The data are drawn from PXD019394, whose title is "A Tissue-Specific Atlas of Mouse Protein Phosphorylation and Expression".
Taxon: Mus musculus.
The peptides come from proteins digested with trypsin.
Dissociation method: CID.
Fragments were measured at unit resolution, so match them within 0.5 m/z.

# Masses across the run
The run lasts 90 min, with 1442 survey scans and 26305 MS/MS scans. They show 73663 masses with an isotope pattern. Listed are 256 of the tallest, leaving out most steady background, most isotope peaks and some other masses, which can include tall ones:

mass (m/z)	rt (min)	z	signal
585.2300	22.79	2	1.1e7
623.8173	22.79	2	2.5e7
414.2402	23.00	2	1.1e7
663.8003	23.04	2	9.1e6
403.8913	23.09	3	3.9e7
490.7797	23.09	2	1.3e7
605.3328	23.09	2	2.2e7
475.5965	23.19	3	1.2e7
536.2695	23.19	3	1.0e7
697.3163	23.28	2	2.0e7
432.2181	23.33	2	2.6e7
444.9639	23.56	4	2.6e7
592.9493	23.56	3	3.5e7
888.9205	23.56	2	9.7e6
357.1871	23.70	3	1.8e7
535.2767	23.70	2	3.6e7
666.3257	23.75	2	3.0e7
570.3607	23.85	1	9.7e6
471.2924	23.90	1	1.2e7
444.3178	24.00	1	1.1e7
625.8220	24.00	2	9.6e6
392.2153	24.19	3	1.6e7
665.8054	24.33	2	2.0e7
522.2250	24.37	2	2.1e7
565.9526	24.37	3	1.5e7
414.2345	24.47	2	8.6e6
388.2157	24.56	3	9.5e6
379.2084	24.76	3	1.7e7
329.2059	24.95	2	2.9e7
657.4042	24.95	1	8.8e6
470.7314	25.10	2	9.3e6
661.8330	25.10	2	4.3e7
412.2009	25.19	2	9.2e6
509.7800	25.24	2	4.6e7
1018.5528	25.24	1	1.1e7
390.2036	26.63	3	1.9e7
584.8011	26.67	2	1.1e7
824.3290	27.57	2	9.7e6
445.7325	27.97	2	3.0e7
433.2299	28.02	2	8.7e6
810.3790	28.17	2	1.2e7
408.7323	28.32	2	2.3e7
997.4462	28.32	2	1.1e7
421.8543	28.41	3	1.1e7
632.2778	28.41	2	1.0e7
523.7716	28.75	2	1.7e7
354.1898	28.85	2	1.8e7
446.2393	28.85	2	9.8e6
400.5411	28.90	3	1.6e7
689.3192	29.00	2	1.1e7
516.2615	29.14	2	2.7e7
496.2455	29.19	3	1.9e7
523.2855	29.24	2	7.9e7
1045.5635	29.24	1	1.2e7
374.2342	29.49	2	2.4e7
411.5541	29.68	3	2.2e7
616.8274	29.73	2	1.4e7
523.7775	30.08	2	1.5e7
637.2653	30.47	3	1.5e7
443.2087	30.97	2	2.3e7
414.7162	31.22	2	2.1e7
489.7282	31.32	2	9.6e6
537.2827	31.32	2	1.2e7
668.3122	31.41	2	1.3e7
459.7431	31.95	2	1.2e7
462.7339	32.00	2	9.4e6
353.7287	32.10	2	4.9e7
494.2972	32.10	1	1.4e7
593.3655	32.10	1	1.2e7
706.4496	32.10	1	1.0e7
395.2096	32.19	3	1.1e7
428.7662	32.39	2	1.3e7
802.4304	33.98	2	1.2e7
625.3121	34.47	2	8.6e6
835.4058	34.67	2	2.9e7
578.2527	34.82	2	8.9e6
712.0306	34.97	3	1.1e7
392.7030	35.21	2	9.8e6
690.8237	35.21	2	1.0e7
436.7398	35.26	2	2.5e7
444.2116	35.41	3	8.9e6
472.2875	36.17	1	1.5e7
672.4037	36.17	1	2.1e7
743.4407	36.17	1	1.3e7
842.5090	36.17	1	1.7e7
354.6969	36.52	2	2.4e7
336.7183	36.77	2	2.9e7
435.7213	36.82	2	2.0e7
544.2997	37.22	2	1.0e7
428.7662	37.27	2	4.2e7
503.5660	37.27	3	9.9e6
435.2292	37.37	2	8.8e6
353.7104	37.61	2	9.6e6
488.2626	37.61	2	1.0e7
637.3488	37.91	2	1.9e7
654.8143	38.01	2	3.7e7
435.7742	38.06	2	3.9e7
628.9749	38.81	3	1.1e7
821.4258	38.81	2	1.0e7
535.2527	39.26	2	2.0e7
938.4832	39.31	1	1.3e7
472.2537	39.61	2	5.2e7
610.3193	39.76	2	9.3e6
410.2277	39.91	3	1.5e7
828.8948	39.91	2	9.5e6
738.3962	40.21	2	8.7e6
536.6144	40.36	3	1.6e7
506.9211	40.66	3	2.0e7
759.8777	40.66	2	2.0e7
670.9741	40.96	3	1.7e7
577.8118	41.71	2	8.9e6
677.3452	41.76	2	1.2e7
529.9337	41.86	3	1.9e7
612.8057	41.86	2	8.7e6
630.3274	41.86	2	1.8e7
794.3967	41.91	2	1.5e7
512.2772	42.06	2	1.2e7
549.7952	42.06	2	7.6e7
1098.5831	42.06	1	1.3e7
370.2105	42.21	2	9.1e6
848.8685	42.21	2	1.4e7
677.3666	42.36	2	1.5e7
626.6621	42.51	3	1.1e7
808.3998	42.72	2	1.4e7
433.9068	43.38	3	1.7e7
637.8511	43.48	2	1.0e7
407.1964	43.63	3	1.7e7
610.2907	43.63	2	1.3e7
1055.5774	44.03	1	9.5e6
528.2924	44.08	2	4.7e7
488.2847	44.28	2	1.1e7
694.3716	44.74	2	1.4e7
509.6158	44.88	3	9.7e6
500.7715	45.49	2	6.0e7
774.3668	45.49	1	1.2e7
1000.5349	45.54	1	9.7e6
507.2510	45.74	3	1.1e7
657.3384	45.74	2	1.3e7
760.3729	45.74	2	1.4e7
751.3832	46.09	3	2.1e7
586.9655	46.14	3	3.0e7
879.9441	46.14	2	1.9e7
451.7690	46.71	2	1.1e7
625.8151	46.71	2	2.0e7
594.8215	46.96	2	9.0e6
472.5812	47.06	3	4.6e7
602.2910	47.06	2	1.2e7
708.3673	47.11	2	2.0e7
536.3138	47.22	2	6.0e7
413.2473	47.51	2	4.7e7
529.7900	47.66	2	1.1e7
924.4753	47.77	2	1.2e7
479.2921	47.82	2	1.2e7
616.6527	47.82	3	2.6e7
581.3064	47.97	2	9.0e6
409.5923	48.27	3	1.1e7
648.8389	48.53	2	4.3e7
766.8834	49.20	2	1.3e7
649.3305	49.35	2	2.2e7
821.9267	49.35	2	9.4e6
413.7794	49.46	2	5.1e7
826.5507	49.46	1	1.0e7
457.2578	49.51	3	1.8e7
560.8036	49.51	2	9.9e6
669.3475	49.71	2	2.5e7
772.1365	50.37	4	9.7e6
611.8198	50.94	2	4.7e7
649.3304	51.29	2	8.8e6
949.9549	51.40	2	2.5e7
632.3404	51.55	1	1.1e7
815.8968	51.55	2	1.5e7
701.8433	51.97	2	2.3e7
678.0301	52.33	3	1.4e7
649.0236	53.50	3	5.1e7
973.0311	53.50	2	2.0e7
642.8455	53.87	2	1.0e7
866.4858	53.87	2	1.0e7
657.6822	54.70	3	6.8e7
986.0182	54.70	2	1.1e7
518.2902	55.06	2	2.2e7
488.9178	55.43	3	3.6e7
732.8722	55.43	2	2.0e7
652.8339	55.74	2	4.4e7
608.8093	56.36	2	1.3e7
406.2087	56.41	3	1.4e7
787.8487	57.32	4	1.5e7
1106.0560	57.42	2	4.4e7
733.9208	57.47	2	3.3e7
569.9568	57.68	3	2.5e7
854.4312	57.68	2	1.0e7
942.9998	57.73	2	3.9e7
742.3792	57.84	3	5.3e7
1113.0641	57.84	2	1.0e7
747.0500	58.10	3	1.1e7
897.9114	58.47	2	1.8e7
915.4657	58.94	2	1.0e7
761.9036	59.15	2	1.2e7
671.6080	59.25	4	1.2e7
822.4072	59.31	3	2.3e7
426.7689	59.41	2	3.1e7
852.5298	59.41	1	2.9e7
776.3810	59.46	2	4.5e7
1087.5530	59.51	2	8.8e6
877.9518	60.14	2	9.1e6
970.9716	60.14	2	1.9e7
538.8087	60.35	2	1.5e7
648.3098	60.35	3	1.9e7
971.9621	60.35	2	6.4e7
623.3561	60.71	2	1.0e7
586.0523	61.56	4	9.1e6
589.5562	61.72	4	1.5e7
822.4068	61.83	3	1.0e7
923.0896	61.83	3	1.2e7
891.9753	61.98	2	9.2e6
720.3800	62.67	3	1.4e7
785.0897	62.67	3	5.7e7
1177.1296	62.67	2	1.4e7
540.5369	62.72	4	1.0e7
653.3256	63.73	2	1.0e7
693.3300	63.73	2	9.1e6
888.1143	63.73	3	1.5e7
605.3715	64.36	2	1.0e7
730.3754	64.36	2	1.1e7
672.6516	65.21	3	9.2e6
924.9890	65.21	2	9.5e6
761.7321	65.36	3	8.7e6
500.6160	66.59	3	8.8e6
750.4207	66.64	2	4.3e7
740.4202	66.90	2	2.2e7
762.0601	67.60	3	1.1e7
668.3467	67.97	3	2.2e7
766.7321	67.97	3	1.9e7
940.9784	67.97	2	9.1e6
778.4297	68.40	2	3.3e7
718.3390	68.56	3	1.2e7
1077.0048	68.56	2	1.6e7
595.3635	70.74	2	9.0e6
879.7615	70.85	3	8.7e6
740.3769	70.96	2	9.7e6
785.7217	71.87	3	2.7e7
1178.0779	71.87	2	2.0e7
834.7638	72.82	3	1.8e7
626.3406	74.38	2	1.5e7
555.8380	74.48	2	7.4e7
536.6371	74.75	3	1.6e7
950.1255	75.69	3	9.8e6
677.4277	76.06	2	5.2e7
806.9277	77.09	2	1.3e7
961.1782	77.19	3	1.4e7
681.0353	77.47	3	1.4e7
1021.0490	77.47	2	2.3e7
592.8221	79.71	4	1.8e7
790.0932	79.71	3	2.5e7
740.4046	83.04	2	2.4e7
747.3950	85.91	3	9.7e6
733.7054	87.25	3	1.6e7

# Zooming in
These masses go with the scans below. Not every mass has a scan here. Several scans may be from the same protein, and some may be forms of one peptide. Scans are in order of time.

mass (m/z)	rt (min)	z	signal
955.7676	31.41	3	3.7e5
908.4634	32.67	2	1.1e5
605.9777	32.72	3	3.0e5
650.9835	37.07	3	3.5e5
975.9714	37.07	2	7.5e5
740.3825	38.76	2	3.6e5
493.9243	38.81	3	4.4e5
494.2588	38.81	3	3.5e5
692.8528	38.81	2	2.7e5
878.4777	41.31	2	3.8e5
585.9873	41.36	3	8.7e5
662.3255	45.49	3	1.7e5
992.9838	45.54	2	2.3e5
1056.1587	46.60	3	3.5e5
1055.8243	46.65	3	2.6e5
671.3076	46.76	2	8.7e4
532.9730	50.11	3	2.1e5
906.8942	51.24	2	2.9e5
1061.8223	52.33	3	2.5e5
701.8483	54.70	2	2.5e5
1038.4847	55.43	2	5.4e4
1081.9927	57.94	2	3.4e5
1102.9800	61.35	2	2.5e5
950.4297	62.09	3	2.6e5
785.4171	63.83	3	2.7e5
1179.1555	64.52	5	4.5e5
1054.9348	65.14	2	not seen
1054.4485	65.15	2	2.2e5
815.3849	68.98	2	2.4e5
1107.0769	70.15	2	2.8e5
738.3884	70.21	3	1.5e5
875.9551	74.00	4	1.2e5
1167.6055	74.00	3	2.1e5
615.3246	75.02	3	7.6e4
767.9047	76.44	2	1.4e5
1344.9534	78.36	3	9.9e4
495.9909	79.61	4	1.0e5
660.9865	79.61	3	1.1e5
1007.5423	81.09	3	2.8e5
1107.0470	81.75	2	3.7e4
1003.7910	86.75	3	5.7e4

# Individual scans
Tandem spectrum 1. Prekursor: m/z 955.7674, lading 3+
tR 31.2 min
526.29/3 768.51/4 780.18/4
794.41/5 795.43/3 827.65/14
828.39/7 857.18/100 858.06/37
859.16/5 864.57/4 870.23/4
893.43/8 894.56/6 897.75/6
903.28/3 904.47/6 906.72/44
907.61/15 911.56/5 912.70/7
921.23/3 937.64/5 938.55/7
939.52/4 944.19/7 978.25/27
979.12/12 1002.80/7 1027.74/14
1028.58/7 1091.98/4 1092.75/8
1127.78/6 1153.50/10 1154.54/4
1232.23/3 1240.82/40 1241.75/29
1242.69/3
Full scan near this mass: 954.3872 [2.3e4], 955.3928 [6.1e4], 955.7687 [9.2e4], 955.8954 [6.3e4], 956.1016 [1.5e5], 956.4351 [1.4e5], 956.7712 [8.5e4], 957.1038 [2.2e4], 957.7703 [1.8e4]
Fragment assignments:
857.18	y17 2+
978.25	y20 2+
1027.74	y21 2+
1091.98	y22 2+
1127.78	y23 2+
1240.82	y25 2+
827.65	y25 3+
1153.50	b11
794.41	b7-H2O
893.43	b8-H2O
795.43	b7-H2O isotope
894.56	b8-H2O isotope
1154.54	b11 isotope
Peptide matches: {"EQQPEAEVGGQPGPSQDSTSHASDTVAR": "90%"}

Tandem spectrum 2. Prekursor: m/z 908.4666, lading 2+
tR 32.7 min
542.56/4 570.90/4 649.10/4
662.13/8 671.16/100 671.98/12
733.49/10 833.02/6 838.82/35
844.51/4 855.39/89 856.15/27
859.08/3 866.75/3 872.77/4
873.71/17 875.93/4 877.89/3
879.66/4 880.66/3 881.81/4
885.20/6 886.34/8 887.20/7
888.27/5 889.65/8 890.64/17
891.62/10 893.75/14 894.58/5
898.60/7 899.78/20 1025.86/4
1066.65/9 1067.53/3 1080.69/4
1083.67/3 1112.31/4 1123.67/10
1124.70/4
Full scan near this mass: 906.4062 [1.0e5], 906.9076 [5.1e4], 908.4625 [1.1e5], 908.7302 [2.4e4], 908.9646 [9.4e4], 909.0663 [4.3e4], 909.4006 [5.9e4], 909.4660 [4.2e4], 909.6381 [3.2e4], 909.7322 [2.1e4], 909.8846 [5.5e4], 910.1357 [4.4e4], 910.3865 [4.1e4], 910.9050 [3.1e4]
Fragment assignments:
889.65	y8
671.16	y13 2+
1123.67	y11-NH3
733.49	b8 or y7
1066.65	b11-NH3 or y10-NH3
899.78	precursor-H2O 2+
1124.70	y11-NH3 isotope
Peptide matches: {"SVSSDSLGPPRPVSTSSR": "90%"}

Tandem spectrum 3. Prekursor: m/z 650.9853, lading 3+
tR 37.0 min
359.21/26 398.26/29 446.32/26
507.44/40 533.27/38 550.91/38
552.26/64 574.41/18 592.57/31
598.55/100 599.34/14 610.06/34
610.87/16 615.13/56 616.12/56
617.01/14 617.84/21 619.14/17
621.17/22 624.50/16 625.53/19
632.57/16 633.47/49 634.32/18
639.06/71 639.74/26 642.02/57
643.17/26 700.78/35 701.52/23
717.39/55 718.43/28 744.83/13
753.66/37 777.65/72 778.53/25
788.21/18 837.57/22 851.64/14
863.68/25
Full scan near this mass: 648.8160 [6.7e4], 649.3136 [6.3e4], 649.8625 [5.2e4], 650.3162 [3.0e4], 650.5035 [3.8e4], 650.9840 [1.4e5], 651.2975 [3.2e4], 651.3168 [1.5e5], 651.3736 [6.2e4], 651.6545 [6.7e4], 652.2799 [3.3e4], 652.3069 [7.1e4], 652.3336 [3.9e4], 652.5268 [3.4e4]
Fragment assignments:
533.27	y4
717.39	y6
359.21	y6 2+
507.44	y9 2+
550.91	y10 2+
615.13	y12 2+
777.65	y15 2+
398.26	b5
851.64	b10
617.84	b14 2+
718.43	y6 isotope
Peptide matches: {"ASPAAPLDGASPAQPSC[Carbamidomethyl]PTR": "90%"}

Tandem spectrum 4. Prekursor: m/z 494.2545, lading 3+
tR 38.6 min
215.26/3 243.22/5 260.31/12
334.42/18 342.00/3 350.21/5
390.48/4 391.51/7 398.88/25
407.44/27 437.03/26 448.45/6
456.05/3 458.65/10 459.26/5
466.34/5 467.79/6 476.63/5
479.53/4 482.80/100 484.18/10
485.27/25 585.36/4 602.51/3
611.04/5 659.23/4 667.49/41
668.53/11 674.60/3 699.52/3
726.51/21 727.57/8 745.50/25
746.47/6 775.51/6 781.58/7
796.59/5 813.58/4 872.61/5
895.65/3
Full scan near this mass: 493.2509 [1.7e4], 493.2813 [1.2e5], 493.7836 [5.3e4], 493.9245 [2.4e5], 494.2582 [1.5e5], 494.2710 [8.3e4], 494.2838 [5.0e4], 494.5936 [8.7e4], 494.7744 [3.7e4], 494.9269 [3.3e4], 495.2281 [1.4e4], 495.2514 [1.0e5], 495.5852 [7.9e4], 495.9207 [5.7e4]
Fragment assignments:
260.31	y2
667.49	y5
334.42	y5 2+
781.58	y6
391.51	y6 2+
895.65	y7
448.45	y7 2+
484.18	y8 2+
585.36	b5
699.52	b6
350.21	b6 2+
813.58	b7
407.44	b7 2+
456.05	b8 2+
611.04	b10 2+
243.22	y2-NH3
668.53	y5 isotope
Peptide matches: {"KQEQANNPFYIK at M+1": "65%", "KQEQANN[Deamidated]PFYIK": "20%"}
A deamidated peptide is hard to tell from a heavier isotope of the unmodified one.

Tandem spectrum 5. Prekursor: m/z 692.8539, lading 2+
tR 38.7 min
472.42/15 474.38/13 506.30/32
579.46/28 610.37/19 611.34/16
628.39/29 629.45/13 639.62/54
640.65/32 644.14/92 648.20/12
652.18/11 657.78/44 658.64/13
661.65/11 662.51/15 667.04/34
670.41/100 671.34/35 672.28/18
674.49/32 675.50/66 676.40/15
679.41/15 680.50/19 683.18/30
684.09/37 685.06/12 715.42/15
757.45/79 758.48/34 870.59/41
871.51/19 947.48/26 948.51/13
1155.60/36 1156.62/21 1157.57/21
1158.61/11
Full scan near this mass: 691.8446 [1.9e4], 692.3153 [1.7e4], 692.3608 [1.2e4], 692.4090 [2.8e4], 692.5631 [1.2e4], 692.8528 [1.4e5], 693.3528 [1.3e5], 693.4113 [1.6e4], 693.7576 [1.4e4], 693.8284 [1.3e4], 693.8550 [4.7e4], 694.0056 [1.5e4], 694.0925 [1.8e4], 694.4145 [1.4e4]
Fragment assignments:
670.41	y6
757.45	y7
870.59	y8
1155.60	y11
628.39	b6
715.42	b7
610.37	b6-H2O
684.09	precursor-H2O 2+
629.45	b6 isotope
671.34	y6 isotope
758.48	y7 isotope
871.51	y8 isotope
1156.62	y11 isotope
Peptide matches: {"TQN[Deamidated]GLLSPPAEEK": "80%"}

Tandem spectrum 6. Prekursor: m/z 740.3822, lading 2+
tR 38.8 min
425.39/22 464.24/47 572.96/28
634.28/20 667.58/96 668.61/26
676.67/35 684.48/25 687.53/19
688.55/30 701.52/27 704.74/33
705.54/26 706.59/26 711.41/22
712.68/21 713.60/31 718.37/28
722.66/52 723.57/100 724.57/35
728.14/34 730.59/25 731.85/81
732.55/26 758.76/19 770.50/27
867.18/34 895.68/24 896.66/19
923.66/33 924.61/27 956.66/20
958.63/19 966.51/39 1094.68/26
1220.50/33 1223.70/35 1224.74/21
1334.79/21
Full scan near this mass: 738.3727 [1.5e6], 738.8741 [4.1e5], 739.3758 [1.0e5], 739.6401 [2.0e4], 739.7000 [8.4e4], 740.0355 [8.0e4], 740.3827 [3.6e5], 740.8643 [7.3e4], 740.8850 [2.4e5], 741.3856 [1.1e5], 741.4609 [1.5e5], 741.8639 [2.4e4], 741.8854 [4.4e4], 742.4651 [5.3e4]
Fragment assignments:
667.58	y5
895.68	y7
966.51	y8
1094.68	y9
1223.70	y10
676.67	y11 2+
1220.50	b10
1334.79	y11-NH3
731.85	precursor-H2O 2+
668.61	y5 isotope
1224.74	y10 isotope
Peptide matches: {"KQEQANNPFYIK": "99%"}

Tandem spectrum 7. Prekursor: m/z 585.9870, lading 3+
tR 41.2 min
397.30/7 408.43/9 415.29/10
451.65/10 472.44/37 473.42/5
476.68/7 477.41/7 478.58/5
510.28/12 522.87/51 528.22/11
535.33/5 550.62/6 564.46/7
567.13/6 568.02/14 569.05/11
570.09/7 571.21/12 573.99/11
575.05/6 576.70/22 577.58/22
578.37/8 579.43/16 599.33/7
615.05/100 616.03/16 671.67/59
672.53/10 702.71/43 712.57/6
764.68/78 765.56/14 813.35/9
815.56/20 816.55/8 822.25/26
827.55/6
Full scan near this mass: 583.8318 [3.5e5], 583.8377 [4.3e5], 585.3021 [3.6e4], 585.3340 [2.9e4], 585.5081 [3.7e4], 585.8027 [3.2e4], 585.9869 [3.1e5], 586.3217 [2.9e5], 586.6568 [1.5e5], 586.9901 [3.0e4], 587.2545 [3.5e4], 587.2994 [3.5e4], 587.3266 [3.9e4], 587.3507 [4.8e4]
Fragment assignments:
815.56	y8
408.43	y8 2+
472.44	y9 2+
522.87	y10 2+
579.43	y11 2+
615.05	y12 2+
671.67	y13 2+
764.68	y15 2+
822.25	y16 2+
415.29	b4
528.22	b5
599.33	b6
712.57	b7
576.70	b11 2+
397.30	b4-H2O
568.02	b11-H2O 2+
510.28	b5-H2O or y15 3+
816.55	y8 isotope
Peptide matches: {"LDGELAITKPNVSSPSK": "99%"}

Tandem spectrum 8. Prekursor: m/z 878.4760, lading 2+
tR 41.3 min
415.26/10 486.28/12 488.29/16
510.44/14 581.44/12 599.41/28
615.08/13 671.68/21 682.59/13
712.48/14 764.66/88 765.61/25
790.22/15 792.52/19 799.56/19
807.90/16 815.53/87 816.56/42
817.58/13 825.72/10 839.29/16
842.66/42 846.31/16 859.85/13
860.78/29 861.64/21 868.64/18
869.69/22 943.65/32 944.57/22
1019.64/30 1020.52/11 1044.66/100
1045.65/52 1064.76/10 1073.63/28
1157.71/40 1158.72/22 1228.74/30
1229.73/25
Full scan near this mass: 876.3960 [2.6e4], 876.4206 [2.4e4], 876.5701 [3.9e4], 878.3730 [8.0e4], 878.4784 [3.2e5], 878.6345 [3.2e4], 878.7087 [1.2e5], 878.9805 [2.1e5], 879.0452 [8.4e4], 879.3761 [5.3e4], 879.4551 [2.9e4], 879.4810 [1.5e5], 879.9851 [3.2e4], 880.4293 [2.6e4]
The same neutral mass as scan 7, in a different charge state and at about the same time. The peaks in common include scan 7's b4, b6, b7, y8, y12 2+, y13 2+ and y15 2+.
Fragment assignments:
815.53	y8
943.65	y9
1044.66	y10
1157.71	y11
1228.74	y12
615.08	y12 2+
671.68	y13 2+
764.66	y15 2+
415.26	b4
599.41	b6
712.48	b7
488.29	y5-NH3
510.44	b5-H2O
581.44	b6-H2O
869.69	precursor-H2O 2+
816.56	y8 isotope
944.57	y9 isotope
1045.65	y10 isotope
1158.72	y11 isotope
1229.73	y12 isotope
Peptide matches: {"LDGELAITKPNVSSPSK": "90%"}

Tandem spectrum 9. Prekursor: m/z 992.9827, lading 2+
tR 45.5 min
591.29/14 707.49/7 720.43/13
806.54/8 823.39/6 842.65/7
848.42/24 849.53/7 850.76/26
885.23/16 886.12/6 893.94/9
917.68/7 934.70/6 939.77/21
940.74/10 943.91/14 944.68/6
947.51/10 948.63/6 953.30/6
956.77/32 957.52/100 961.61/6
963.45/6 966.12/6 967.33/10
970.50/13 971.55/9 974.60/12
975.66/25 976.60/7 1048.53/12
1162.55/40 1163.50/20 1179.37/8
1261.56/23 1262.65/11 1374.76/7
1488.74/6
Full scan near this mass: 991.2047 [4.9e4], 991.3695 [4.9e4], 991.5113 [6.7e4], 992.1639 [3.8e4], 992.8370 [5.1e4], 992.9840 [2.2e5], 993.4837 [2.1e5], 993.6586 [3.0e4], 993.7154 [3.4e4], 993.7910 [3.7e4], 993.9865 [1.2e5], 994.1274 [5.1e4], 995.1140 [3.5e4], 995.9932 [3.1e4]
Fragment assignments:
591.29	y5
720.43	y6
848.42	y7
947.51	y8
1048.53	y9
1162.55	y10
1261.56	y11
1374.76	y12
1488.74	y13
850.76	y15 2+
893.94	y16 2+
823.39	b8
707.49	b7-NH3
806.54	b8-NH3
849.53	y7 isotope
948.63	y8 isotope
1163.50	y10 isotope
1262.65	y11 isotope
Peptide matches: {"PTSPNNLVNTVQEGETER": "99%"}

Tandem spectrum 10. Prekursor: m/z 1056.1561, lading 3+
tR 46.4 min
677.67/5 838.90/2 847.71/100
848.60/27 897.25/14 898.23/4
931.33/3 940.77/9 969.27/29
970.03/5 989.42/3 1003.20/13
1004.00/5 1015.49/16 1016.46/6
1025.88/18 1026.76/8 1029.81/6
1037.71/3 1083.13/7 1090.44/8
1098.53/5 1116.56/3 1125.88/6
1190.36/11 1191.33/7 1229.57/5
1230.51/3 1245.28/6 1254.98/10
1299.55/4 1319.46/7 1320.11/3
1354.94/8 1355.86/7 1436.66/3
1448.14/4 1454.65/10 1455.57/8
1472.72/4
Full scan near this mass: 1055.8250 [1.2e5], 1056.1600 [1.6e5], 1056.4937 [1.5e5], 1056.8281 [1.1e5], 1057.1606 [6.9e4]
Fragment assignments:
847.71	y17 2+
897.25	y18 2+
1025.88	y21 2+
1090.44	y22 2+
1448.14	y29 2+
1116.56	b11
1229.57	b12
1472.72	b15
838.90	y17-H2O 2+
1098.53	b11-H2O
1454.65	b15-H2O
940.77	y19 2+ or y28-H2O 3+
969.27	b10-H2O or y20 2+
1190.36	b25 2+ or y24 2+
1254.98	b26 2+ or y25 2+
1354.94	y27 2+ or y13
1230.51	b12 isotope
1455.57	b15-H2O isotope
Peptide matches: {"EAAGEAEEEAELGSVPGGERPAGEGQ[Deamidated]GEPSLR": "35%", "EAAGEAEEEAELGSVPGGERPAGEGQGEPSLR at M+1": "10%"}
A deamidated peptide is hard to tell from a heavier isotope of the unmodified one.

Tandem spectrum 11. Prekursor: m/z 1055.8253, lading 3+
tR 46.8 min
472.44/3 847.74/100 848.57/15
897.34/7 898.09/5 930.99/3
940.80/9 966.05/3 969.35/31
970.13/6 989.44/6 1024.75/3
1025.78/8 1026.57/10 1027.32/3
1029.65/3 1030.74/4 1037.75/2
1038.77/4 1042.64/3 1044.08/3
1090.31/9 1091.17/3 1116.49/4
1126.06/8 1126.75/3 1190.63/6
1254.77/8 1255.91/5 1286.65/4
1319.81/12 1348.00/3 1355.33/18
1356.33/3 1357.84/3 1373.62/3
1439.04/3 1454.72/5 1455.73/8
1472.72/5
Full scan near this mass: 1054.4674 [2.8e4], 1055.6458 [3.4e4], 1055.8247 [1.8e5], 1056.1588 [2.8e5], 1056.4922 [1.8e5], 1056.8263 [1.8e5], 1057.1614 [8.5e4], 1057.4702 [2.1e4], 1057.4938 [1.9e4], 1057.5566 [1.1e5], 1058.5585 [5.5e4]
Fragment assignments:
472.44	y4
1029.65	y10
847.74	y17 2+
940.80	y19 2+
969.35	y20 2+
1025.78	y21 2+
1090.31	y22 2+
989.44	y30 3+
1116.49	b11
1286.65	b13
1373.62	b14
1472.72	b15
1348.00	b28 2+
1454.72	b15-H2O
Peptide matches: {"EAAGEAEEEAELGSVPGGERPAGEGQGEPSLR": "90%"}

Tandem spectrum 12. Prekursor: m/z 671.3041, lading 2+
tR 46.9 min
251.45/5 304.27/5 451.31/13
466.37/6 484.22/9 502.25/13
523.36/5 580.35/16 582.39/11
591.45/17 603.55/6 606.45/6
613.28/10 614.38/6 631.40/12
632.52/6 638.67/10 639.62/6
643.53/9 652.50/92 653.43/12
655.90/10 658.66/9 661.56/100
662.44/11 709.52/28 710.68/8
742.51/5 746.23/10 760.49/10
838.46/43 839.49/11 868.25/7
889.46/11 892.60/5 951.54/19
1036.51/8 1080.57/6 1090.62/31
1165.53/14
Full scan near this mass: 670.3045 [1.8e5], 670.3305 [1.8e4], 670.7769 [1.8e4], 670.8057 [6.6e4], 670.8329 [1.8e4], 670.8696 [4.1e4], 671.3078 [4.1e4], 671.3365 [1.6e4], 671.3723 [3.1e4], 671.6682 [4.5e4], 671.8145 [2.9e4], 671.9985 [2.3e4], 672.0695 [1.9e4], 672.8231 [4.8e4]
Fragment assignments:
304.27	y2
451.31	y3
580.35	y4
709.52	y5
838.46	y6
951.54	y7
1080.57	y8
591.45	y9 2+
502.25	b5
631.40	b6
760.49	b7
889.46	b8
1036.51	b9
1165.53	b10
582.39	y9-H2O 2+
613.28	b6-H2O
742.51	b7-H2O
661.56	precursor-H2O 2+
632.52	b6 isotope
710.68	y5 isotope
839.49	y6 isotope
Peptide matches: {"GTTELEEEFER at M+2": "99%"}

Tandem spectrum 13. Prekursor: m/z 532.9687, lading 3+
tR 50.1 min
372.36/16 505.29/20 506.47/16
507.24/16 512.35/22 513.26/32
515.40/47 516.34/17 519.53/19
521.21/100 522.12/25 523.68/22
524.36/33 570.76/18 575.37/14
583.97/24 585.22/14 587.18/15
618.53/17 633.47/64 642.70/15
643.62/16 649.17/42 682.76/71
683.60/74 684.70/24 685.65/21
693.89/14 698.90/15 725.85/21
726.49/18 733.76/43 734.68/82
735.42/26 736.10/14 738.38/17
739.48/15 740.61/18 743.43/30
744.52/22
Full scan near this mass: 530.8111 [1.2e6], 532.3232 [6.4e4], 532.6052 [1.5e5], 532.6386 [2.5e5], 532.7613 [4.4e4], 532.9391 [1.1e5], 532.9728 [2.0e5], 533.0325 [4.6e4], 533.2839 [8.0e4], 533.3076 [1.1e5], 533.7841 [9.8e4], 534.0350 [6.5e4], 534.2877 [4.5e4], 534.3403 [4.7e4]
Fragment assignments:
743.43	y6
734.68	y13 2+
575.37	b11 2+
Peptide matches: {"KTN[Deamidated]LALVIGTHSWR": "65%", "KTNLALVIGTHSWR at M+1": "15%"}
A deamidated peptide is hard to tell from a heavier isotope of the unmodified one.

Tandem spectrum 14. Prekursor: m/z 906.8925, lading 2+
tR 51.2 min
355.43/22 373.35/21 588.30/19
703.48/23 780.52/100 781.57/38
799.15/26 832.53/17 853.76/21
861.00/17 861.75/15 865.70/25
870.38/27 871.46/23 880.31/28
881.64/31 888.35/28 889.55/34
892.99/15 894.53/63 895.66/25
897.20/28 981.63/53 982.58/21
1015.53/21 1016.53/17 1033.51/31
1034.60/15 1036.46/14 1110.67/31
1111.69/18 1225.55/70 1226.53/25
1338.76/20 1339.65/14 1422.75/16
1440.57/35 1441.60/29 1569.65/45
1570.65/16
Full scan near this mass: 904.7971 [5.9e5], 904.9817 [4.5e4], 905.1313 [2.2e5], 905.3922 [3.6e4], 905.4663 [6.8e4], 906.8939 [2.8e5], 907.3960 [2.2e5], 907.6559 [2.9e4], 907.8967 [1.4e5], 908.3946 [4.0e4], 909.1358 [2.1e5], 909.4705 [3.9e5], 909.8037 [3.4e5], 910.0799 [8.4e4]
Fragment assignments:
373.35	y3
780.52	y6
894.53	y7
981.63	y8
1110.67	y9
1225.55	y10
1338.76	y11
799.15	y13 2+
588.30	b5
703.48	b6
832.53	b7
1033.51	b9
1440.57	b12
1569.65	b13
1015.53	b9-H2O
1422.75	b12-H2O
781.57	y6 isotope
895.66	y7 isotope
982.58	y8 isotope
1034.60	b9 isotope
1111.69	y9 isotope
1226.53	y10 isotope
1339.65	y11 isotope
1441.60	b12 isotope
1570.65	b13 isotope
Peptide matches: {"SEEELDESNPFYEPK": "99%"}

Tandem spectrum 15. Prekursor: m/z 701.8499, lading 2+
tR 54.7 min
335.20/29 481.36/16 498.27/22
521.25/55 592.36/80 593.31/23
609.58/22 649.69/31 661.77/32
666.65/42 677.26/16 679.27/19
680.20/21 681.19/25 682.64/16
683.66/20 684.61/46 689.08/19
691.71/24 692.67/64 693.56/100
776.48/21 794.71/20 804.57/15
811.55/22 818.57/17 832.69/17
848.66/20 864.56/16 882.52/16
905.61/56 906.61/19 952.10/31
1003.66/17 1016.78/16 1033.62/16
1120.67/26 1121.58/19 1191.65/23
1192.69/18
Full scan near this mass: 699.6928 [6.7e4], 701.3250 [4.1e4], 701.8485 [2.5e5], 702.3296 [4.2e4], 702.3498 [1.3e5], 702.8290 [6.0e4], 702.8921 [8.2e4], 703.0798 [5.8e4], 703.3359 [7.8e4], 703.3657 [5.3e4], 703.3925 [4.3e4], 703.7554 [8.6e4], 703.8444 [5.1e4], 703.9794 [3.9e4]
Fragment assignments:
335.20	y2
521.25	y3
592.36	y4
818.57	y6
905.61	y7
1033.62	y8
1120.67	y9
1191.65	y10
498.27	b5
811.55	b8
882.52	b9
481.36	b5-NH3
864.56	b9-H2O
692.67	precursor-H2O 2+
593.31	y4 isotope
906.61	y7 isotope
1121.58	y9 isotope
1192.69	y10 isotope
Peptide matches: {"PNASQSLLAWC[Carbamidomethyl]R": "99%"}

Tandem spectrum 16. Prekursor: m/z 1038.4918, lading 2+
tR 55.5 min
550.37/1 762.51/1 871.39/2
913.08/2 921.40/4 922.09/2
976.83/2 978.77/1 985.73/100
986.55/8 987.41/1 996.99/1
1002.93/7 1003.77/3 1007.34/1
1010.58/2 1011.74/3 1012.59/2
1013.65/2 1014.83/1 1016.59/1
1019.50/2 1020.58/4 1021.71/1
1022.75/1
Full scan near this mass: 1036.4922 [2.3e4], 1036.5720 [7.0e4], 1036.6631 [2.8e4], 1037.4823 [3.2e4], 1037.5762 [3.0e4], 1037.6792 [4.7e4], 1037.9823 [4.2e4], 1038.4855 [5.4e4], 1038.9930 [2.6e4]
Fragment assignments: -
Peptide matches: no peptide assigned

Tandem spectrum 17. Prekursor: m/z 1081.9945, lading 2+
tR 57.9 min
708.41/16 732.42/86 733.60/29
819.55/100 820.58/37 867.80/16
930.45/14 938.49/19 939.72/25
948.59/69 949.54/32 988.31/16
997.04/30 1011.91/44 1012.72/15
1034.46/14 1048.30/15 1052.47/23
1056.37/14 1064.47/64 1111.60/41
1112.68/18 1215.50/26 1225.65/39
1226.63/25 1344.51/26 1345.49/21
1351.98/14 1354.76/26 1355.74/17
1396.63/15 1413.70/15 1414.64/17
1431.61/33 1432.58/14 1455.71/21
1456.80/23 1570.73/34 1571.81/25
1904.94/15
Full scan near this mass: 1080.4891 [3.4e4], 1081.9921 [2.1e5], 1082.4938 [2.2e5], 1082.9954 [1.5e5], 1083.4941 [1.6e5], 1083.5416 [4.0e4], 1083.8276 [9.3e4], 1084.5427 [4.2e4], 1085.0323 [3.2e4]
Fragment assignments:
732.42	y6
819.55	y7
948.59	y8
1111.60	y9
1225.65	y10
1354.76	y11
1455.71	y12
1570.73	y13
939.72	y16 2+
997.04	y17 2+
708.41	b7
938.49	b9
1052.47	b10
1215.50	b11
1344.51	b12
1431.61	b13
1034.46	b10-H2O
1414.64	b13-NH3
930.45	y8-H2O or y16-H2O 2+
733.60	y6 isotope
820.58	y7 isotope
949.54	y8 isotope
1112.68	y9 isotope
1226.63	y10 isotope
1345.49	b12 isotope
1355.74	y11 isotope
1432.58	b13 isotope
1456.80	y12 isotope
1571.81	y13 isotope
Peptide matches: {"AVDSGYDTENYESPEFVLK": "99%"}

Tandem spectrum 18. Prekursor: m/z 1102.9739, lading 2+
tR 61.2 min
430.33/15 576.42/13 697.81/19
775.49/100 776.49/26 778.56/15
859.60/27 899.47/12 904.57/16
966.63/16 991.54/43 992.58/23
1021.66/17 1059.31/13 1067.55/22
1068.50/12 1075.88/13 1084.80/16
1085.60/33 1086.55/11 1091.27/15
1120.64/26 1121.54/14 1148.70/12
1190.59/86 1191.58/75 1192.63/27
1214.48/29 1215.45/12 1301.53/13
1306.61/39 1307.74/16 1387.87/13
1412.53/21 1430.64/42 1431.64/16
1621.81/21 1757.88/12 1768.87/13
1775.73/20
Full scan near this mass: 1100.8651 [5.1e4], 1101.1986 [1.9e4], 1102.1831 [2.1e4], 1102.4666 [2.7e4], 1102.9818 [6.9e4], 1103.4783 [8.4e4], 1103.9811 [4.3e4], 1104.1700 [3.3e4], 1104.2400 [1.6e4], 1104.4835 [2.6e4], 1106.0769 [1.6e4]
Fragment assignments:
430.33	y4
775.49	y7
904.57	y8
991.54	y9
1120.64	y10
1191.58	y11
1306.61	y12
1621.81	y15
1768.87	y16
966.63	y17 2+
899.47	b8
1085.60	b10
1214.48	b11
1301.53	b12
1430.64	b13
1775.73	b16
1067.55	b10-H2O
1412.53	b13-H2O
1757.88	b16-H2O
776.49	y7 isotope
992.58	y9 isotope
1068.50	b10-H2O isotope
1086.55	b10 isotope
1121.54	y10 isotope
1192.63	y11 isotope
1215.45	b11 isotope
1307.74	y12 isotope
1431.64	b13 isotope
Peptide matches: {"DSAYFSDLDAESEPTFGPEK": "99%"}

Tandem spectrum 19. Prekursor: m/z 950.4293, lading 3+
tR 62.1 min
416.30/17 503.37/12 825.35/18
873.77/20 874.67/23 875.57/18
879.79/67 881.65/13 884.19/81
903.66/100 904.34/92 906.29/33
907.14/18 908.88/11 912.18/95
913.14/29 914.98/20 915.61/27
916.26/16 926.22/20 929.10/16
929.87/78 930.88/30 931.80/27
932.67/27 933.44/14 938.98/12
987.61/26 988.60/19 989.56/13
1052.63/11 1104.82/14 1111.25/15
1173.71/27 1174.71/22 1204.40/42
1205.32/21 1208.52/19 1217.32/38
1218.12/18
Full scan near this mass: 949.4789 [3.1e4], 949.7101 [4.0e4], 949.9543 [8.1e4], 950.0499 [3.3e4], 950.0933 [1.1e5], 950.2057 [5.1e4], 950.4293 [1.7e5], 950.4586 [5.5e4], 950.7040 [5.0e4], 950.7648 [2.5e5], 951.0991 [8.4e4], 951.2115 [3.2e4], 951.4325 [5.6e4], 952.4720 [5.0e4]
Fragment assignments:
416.30	y4
503.37	y5
879.79	y22 3+
912.18	y23 3+
987.61	b16 2+
1173.71	b19 2+
1217.32	b20 2+
Peptide matches: {"DPHAEEFEDKEWTFVIENESPSGR at M+1": "60%"}

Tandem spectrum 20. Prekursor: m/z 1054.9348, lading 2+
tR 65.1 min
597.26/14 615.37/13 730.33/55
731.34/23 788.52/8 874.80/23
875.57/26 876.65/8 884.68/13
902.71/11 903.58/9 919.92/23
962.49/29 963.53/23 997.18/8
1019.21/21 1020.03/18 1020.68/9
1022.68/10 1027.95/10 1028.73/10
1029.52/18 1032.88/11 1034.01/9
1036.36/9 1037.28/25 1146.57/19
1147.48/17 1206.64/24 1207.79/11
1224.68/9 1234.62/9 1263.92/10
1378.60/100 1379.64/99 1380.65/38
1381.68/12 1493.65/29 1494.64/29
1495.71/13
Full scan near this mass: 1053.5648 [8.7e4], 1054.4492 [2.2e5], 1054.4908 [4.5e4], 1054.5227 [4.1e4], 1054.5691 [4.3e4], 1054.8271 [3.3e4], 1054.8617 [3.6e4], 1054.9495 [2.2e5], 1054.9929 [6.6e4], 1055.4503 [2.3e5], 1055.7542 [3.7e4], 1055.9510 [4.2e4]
Fragment assignments:
788.52	y6
875.57	y7
962.49	y8
1224.68	y10
1378.60	y12
1493.65	y13
997.18	y17 2+
615.37	b5
730.33	b6
1146.57	b10
1206.64	y10-H2O
597.26	b5-H2O
1029.52	b9-H2O
731.34	b6 isotope
876.65	y7 isotope
963.53	y8 isotope
1147.48	b10 isotope
1207.79	y10-H2O isotope
1379.64	y12 isotope
1494.64	y13 isotope
Peptide matches: {"DPESWDPGYVSSFTDSYR at M+1": "30%"}

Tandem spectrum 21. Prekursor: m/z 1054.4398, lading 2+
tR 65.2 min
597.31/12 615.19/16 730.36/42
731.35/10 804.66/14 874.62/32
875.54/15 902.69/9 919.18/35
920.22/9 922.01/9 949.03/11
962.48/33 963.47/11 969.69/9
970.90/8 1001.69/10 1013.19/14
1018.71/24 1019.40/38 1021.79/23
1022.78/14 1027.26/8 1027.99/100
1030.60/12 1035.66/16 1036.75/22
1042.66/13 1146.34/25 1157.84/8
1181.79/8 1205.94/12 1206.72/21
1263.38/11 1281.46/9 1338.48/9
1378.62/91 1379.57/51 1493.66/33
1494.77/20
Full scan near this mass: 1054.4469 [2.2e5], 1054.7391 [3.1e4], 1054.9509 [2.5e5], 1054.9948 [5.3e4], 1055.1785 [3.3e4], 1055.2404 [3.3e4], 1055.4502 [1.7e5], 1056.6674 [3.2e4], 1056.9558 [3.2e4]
Fragment assignments:
962.48	y8
1281.46	y11
1378.62	y12
1493.66	y13
615.19	b5
730.36	b6
1146.34	b10
597.31	b5-H2O
731.35	b6 isotope
963.47	y8 isotope
1379.57	y12 isotope
1494.77	y13 isotope
Peptide matches: {"DPESWDPGYVSSFTDSYR": "90%"}

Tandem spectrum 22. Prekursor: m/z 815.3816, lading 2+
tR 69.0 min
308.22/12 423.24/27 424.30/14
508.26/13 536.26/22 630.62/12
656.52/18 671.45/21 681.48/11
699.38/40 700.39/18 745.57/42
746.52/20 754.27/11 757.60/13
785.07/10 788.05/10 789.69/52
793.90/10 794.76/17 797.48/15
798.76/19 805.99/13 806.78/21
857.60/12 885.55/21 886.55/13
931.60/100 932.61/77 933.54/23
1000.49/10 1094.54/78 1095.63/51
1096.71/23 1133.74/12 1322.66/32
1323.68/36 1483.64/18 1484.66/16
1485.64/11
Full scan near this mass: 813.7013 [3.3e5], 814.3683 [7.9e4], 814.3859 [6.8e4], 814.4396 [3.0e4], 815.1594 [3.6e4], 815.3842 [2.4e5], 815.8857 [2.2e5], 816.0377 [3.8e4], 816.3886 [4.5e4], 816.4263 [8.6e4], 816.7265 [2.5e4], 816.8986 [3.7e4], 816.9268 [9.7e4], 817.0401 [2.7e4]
Fragment assignments:
630.62	y5
745.57	y6
931.60	y7
1094.54	y8
1322.66	y10
308.22	b2
423.24	b3
536.26	b4
699.38	b5
885.55	b6
1000.49	b7
1483.64	b11
681.48	b5-H2O
508.26	a4
671.45	a5
806.78	precursor-H2O 2+
700.39	b5 isotope
746.52	y6 isotope
886.55	b6 isotope
932.61	y7 isotope
1095.63	y8 isotope
1484.66	b11 isotope
Peptide matches: {"FC[Carbamidomethyl]DLYWDEQLLK": "99%"}

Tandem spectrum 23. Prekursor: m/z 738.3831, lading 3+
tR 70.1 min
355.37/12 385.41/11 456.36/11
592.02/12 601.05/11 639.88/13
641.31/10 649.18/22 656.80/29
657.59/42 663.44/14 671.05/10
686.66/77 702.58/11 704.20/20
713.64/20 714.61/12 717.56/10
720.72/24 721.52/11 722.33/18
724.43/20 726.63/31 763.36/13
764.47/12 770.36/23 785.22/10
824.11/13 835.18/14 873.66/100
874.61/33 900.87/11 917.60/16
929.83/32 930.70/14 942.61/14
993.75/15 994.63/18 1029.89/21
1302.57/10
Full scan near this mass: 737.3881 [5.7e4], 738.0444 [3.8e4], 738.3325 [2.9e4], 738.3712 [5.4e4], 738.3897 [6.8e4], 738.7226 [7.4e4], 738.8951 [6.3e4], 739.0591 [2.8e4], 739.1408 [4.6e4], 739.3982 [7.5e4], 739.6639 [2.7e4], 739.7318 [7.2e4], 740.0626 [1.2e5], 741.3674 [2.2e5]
Fragment assignments:
385.41	y3
456.36	y9 2+
592.02	y12 2+
649.18	y14 2+
713.64	y15 2+
942.61	y19 2+
917.60	b8
1302.57	b13
639.88	y14-H2O 2+
Peptide matches: {"ESLPTFLEGGPSSPSATGLPLR": "90%"}

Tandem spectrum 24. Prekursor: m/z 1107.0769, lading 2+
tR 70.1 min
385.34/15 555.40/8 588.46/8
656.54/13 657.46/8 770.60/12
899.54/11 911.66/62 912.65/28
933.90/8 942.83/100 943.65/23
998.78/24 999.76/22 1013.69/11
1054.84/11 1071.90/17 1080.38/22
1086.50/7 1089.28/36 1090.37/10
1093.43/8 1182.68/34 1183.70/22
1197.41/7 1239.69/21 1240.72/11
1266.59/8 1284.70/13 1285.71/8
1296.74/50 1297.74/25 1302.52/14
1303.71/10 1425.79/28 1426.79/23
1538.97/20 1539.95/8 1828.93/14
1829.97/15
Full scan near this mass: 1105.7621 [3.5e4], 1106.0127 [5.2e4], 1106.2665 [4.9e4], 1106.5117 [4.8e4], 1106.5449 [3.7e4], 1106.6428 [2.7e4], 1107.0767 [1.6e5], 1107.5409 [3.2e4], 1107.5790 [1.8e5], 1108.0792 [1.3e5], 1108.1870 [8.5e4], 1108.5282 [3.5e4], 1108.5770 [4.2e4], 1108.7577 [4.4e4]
Fragment assignments:
385.34	y3
555.40	y5
656.54	y6
911.66	y9
1182.68	y12
1239.69	y13
1296.74	y14
1425.79	y15
1538.97	y16
942.83	y19 2+
1828.93	b19
899.54	b8-H2O
1013.69	b10-H2O
1284.70	b13-H2O
912.65	y9 isotope
1183.70	y12 isotope
1240.72	y13 isotope
1285.71	b13-H2O isotope
1297.74	y14 isotope
1426.79	y15 isotope
1539.95	y16 isotope
1829.97	b19 isotope
Peptide matches: {"ESLPTFLEGGPSSPSATGLPLR": "99%"}

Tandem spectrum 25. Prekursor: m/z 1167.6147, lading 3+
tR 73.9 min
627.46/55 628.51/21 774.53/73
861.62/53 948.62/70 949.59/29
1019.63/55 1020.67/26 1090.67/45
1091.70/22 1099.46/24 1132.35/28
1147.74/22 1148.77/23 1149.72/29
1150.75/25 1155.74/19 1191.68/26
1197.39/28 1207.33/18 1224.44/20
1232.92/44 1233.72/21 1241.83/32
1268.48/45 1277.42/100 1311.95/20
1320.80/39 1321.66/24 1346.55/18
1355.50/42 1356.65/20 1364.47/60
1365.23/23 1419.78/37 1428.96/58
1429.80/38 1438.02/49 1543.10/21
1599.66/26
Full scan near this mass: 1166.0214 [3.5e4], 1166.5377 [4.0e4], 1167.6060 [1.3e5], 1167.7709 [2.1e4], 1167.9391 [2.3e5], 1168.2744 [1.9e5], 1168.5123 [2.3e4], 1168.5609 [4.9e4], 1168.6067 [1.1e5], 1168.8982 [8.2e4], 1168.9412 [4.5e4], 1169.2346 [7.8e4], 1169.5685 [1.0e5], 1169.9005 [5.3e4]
Fragment assignments:
627.46	y5
774.53	y6
861.62	y7
948.62	y8
1019.63	y9
1090.67	y10
1191.68	y11
1155.74	b27 2+
1241.83	b29 2+
1277.42	b30 2+
1320.80	b31 2+
1364.47	b32 2+
1438.02	b33 2+
1543.10	b35 2+
1599.66	b36 2+
1207.33	y26-H2O 2+
1197.39	b28-H2O 2+
1232.92	b29-H2O 2+
1311.95	b31-H2O 2+
1428.96	b33-H2O 2+
628.51	y5 isotope
949.59	y8 isotope
1020.67	y9 isotope
1091.70	y10 isotope
Peptide matches: {"SLRPGGSTGLGSGSAAPAAATAASAELTAASSFPLLER": "90%"}

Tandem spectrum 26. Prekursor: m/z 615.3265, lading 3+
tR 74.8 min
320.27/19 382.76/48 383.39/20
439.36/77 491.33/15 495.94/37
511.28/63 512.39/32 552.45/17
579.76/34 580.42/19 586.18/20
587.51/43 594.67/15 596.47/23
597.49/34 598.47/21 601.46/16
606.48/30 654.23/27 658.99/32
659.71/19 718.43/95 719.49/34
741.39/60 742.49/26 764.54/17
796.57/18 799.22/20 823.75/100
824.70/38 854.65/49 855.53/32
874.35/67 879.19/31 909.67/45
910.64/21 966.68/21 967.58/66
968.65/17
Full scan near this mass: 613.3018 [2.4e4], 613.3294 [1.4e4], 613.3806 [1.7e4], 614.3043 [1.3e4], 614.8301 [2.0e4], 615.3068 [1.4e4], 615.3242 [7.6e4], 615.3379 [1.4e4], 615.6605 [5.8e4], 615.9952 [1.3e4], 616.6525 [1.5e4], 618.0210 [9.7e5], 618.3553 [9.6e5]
Fragment assignments:
491.33	y4
654.23	y5
741.39	y6
854.65	y7
967.58	y8
658.99	y11 2+
823.75	y14 2+
874.35	y15 2+
764.54	b7
382.76	b7 2+
439.36	b8 2+
495.94	b9 2+
552.45	b10 2+
742.49	y6 isotope
855.53	y7 isotope
968.65	y8 isotope
Peptide matches: {"PTAEEVHLLLSYLC[Carbamidomethyl]AK": "99%"}

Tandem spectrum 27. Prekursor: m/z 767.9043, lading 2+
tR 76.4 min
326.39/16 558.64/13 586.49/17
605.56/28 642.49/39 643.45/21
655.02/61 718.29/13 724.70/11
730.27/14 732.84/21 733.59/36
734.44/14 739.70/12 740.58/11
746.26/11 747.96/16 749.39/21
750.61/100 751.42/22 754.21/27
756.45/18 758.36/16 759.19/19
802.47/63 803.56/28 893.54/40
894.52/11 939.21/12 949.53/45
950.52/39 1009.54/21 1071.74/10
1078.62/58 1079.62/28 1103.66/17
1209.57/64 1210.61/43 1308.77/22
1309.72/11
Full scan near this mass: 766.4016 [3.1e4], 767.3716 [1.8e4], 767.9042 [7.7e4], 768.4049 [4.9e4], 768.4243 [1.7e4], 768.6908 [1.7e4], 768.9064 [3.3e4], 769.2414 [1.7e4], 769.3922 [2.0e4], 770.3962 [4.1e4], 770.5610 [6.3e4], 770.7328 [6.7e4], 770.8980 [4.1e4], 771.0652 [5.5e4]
Fragment assignments:
642.49	y6
802.47	y7
949.53	y8
1078.62	y9
1209.57	y10
605.56	y10 2+
1308.77	y11
655.02	y11 2+
326.39	b3
586.49	b5
733.59	b6
893.54	b7
1103.66	b9
759.19	precursor-H2O 2+
643.45	y6 isotope
734.44	b6 isotope
803.56	y7 isotope
894.52	b7 isotope
1079.62	y9 isotope
1210.61	y10 isotope
1309.72	y11 isotope
Peptide matches: {"LLVMEFC[Carbamidomethyl]PLGDLK": "99%"}

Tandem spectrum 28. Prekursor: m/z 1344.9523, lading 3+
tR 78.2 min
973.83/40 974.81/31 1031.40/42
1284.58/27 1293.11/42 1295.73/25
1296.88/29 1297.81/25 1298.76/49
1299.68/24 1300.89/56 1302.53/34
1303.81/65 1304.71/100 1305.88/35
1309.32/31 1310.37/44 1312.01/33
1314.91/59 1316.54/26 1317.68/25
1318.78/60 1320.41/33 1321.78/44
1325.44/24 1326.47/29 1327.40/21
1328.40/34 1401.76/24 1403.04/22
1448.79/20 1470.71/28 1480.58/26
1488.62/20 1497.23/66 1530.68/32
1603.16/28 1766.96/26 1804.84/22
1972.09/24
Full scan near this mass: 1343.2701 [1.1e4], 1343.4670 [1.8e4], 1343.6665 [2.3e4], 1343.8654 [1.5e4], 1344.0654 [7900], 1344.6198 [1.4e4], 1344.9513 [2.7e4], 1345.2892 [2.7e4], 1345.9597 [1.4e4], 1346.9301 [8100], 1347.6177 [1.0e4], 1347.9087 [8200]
Fragment assignments:
1318.78	y12
1031.40	y19 2+
1310.37	y24 2+
1480.58	y27 2+
1603.16	y29 2+
1972.09	b18
1300.89	b24 2+
1401.76	b26 2+
973.83	y9 or y18 2+
1530.68	y14 or b28 2+
Peptide matches: {"DLATVNTNPFDEPDVTELN[Deamidated]PFGDPDSEEPITETTSPK": "50%", "DLATVNTNPFDEPDVTELNPFGDPDSEEPITETTSPK at M+1": "15%"}
A deamidated peptide is hard to tell from a heavier isotope of the unmodified one.

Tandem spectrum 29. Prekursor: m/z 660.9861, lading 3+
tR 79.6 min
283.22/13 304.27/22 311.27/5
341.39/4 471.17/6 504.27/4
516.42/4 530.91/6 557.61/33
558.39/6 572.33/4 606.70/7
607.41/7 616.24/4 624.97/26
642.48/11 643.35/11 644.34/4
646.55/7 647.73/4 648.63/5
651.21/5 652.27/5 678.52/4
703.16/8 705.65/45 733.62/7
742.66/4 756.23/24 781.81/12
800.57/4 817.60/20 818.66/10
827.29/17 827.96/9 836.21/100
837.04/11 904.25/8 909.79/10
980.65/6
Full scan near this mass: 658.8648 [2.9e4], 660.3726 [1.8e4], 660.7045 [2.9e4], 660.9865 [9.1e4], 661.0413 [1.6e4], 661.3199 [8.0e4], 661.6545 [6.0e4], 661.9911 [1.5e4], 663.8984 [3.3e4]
Fragment assignments:
516.42	y4
800.57	y6
530.91	y8 2+
705.65	y11 2+
756.23	y12 2+
836.21	y13 2+
557.61	y13 3+
909.79	y14 2+
311.27	b2
471.17	b3
572.33	b4
733.62	b11 2+
283.22	a2
Peptide matches: {"YFC[Carbamidomethyl]TPHDFLHFLLDR": "99%"}

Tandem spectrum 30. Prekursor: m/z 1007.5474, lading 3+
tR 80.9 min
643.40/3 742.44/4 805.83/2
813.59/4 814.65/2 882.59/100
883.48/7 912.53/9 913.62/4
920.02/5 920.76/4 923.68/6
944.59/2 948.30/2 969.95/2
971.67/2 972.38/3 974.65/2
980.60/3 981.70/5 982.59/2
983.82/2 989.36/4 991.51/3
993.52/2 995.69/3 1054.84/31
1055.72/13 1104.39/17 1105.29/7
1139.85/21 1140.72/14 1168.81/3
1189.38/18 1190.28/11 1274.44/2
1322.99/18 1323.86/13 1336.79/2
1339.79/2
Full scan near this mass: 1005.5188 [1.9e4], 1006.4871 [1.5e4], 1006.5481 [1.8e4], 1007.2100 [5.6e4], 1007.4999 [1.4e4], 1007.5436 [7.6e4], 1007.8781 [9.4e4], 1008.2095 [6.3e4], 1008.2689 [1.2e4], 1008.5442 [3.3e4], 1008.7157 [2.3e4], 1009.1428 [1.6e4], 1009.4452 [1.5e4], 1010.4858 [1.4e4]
Fragment assignments:
1054.84	y19 2+
1104.39	y20 2+
1139.85	y21 2+
1189.38	y22 2+
1322.99	y25 2+
882.59	y25 3+
643.40	b6
742.44	b7
813.59	b8
912.53	b9
1168.81	b22 2+
814.65	b8 isotope
913.62	b9 isotope
Peptide matches: {"DFLPGLVAVSPGQEPSRPFN[Deamidated]LLPLC[Carbamidomethyl]PAK": "50%", "DFLPGLVAVSPGQEPSRPFNLLPLC[Carbamidomethyl]PAK at M+1": "35%"}
A deamidated peptide is hard to tell from a heavier isotope of the unmodified one.

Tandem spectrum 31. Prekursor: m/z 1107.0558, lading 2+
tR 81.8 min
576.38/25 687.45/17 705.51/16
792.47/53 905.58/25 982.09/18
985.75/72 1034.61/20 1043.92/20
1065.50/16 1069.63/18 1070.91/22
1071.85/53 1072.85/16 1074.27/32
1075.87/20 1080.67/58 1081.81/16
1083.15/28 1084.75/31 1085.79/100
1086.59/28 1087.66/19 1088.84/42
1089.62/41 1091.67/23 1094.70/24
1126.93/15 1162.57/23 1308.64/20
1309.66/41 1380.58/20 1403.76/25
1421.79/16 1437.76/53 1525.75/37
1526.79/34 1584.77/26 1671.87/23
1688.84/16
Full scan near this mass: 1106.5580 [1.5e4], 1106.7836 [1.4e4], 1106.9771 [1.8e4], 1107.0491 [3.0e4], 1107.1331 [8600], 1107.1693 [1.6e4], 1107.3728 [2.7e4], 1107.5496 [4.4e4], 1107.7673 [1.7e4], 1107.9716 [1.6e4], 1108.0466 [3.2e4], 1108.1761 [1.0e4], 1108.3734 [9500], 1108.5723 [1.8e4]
Fragment assignments:
576.38	y4
705.51	y5
792.47	y6
905.58	y7
1034.61	y8
1162.57	y9
1309.66	y10
1437.76	y12
1584.77	y13
1671.87	y14
1308.64	b12
1421.79	b13
687.45	y5-H2O
1403.76	b13-H2O
Peptide matches: {"VLSIESFGAFQELSENTWR": "90%"}

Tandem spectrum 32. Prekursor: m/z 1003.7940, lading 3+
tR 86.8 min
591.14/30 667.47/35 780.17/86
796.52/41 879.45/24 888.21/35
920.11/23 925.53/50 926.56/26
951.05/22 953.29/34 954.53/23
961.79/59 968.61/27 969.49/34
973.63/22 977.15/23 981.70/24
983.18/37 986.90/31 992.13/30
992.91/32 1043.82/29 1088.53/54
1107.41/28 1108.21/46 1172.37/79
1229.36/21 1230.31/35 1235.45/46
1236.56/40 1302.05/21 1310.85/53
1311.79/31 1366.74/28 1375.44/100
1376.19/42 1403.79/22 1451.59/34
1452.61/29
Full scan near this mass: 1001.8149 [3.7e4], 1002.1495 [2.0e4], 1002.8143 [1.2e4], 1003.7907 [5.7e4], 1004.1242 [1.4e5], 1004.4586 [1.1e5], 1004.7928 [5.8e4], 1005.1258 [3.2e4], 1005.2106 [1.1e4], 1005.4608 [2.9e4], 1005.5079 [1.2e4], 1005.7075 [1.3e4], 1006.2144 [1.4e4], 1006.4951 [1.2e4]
Fragment assignments:
796.52	y7
925.53	y8
1088.53	y9
1235.45	y10
1451.59	y12
780.17	b15 2+
888.21	b17 2+
961.79	b18 2+
1229.36	b22 2+
1310.85	b23 2+
1375.44	b24 2+
1403.79	b25 2+
667.47	y6 or b7
1107.41	b20 2+ or y19-NH3 2+
1172.37	y20 2+ or b21 2+
1302.05	b23-H2O 2+ or b23-NH3 2+
926.56	y8 isotope
1236.56	y10 isotope
1452.61	y12 isotope
Peptide matches: {"NHDSGGVIFASIVNFSEFYEENYEGGK": "90%"}

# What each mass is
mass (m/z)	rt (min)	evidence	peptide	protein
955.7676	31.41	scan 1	EQQPEAEVGGQPGPSQDSTSHASDTVAR	Kndc1
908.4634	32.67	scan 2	SVSSDSLGPPRPVSTSSR	Camsap3
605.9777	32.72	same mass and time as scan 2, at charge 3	SVSSDSLGPPRPVSTSSR	Camsap3
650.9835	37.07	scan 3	ASPAAPLDGASPAQPSC[Carbamidomethyl]PTR	a variant or close relative of Camsap3
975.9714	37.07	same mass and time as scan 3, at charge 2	ASPAAPLDGASPAQPSC[Carbamidomethyl]PTR	a variant or close relative of Camsap3
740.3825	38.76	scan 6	KQEQANNPFYIK	Ap3d1
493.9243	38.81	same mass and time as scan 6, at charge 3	KQEQANNPFYIK	Ap3d1
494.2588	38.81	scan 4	KQEQANNPFYIK at M+1 (uncertain)	Ap3d1
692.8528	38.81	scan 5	TQN[Deamidated]GLLSPPAEEK (uncertain)	Adcy9, if the peptide is right
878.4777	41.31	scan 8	LDGELAITKPNVSSPSK	Ehbp1
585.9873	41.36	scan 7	LDGELAITKPNVSSPSK	Ehbp1
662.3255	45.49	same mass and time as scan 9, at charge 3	PTSPNNLVNTVQEGETER	Ehbp1
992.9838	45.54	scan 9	PTSPNNLVNTVQEGETER	Ehbp1
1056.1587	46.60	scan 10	EAAGEAEEEAELGSVPGGERPAGEGQ[Deamidated]GEPSLR (only a guess)	Camsap3, if the peptide is right
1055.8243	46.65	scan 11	EAAGEAEEEAELGSVPGGERPAGEGQGEPSLR	Camsap3
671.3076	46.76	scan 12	GTTELEEEFER at M+2	Aatk
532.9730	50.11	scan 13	KTN[Deamidated]LALVIGTHSWR (uncertain)	Slc8a2, if the peptide is right
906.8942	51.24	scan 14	SEEELDESNPFYEPK	Ehbp1
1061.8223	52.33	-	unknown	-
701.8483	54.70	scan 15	PNASQSLLAWC[Carbamidomethyl]R	Ehbp1
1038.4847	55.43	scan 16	unknown	-
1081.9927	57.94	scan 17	AVDSGYDTENYESPEFVLK	Aatk
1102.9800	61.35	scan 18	DSAYFSDLDAESEPTFGPEK	Aatk
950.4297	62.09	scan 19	DPHAEEFEDKEWTFVIENESPSGR at M+1 (uncertain)	Ehbp1, if the peptide is right
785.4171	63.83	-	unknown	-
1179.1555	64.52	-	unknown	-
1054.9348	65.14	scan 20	DPESWDPGYVSSFTDSYR at M+1 (only a guess)	Aatk, if the peptide is right
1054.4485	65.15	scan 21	DPESWDPGYVSSFTDSYR	Aatk
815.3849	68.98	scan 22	FC[Carbamidomethyl]DLYWDEQLLK	Kndc1
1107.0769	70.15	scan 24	ESLPTFLEGGPSSPSATGLPLR	Aatk
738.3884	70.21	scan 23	ESLPTFLEGGPSSPSATGLPLR	Aatk
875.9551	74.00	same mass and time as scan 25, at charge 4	SLRPGGSTGLGSGSAAPAAATAASAELTAASSFPLLER	Aatk
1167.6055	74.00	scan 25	SLRPGGSTGLGSGSAAPAAATAASAELTAASSFPLLER	Aatk
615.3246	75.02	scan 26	PTAEEVHLLLSYLC[Carbamidomethyl]AK	Aatk
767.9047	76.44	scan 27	LLVMEFC[Carbamidomethyl]PLGDLK	Aatk
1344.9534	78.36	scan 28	DLATVNTNPFDEPDVTELN[Deamidated]PFGDPDSEEPITETTSPK (uncertain)	Ehbp1, if the peptide is right
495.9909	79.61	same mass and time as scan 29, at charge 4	YFC[Carbamidomethyl]TPHDFLHFLLDR	Kndc1
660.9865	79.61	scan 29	YFC[Carbamidomethyl]TPHDFLHFLLDR	Kndc1
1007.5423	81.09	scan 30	DFLPGLVAVSPGQEPSRPFN[Deamidated]LLPLC[Carbamidomethyl]PAK (uncertain)	Aatk
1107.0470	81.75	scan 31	VLSIESFGAFQELSENTWR	Kndc1
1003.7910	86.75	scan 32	NHDSGGVIFASIVNFSEFYEENYEGGK	Adcy9

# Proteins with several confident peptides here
- Scans 1, 22, 29 and 31: 4 peptides of Kinase non-catalytic C-lobe domain-containing protein 1 (Kndc1, Q0KK55). These scans cover residues 198-216, 929-940, 1031-1058 and 1275-1289 of its 1742 residues.
- Scans 2, 3 and 11: 3 peptides of Calmodulin-regulated spectrin-associated protein 3 (Camsap3, Q80VC9) or of its close relatives. Scan 10 may belong here too.
- Scans 7, 8, 9, 14 and 15: 4 peptides of EH domain-binding protein 1 (Ehbp1, Q69ZW3). These scans cover residues 361-393, 453-464 and 752-768 of its 1231 residues. Scans 19 and 28 may belong here too.
- Scans 12, 17, 18, 21, 23, 24, 25, 26, 27 and 30: 9 peptides of Serine/threonine-protein kinase LMTK1 (Aatk, Q80YE4). These scans cover residues 200-212, 387-413, 417-454, 688-705, 732-759, 938-956, 998-1017 and 1252-1273 of its 1365 residues. Scan 20 may belong here too.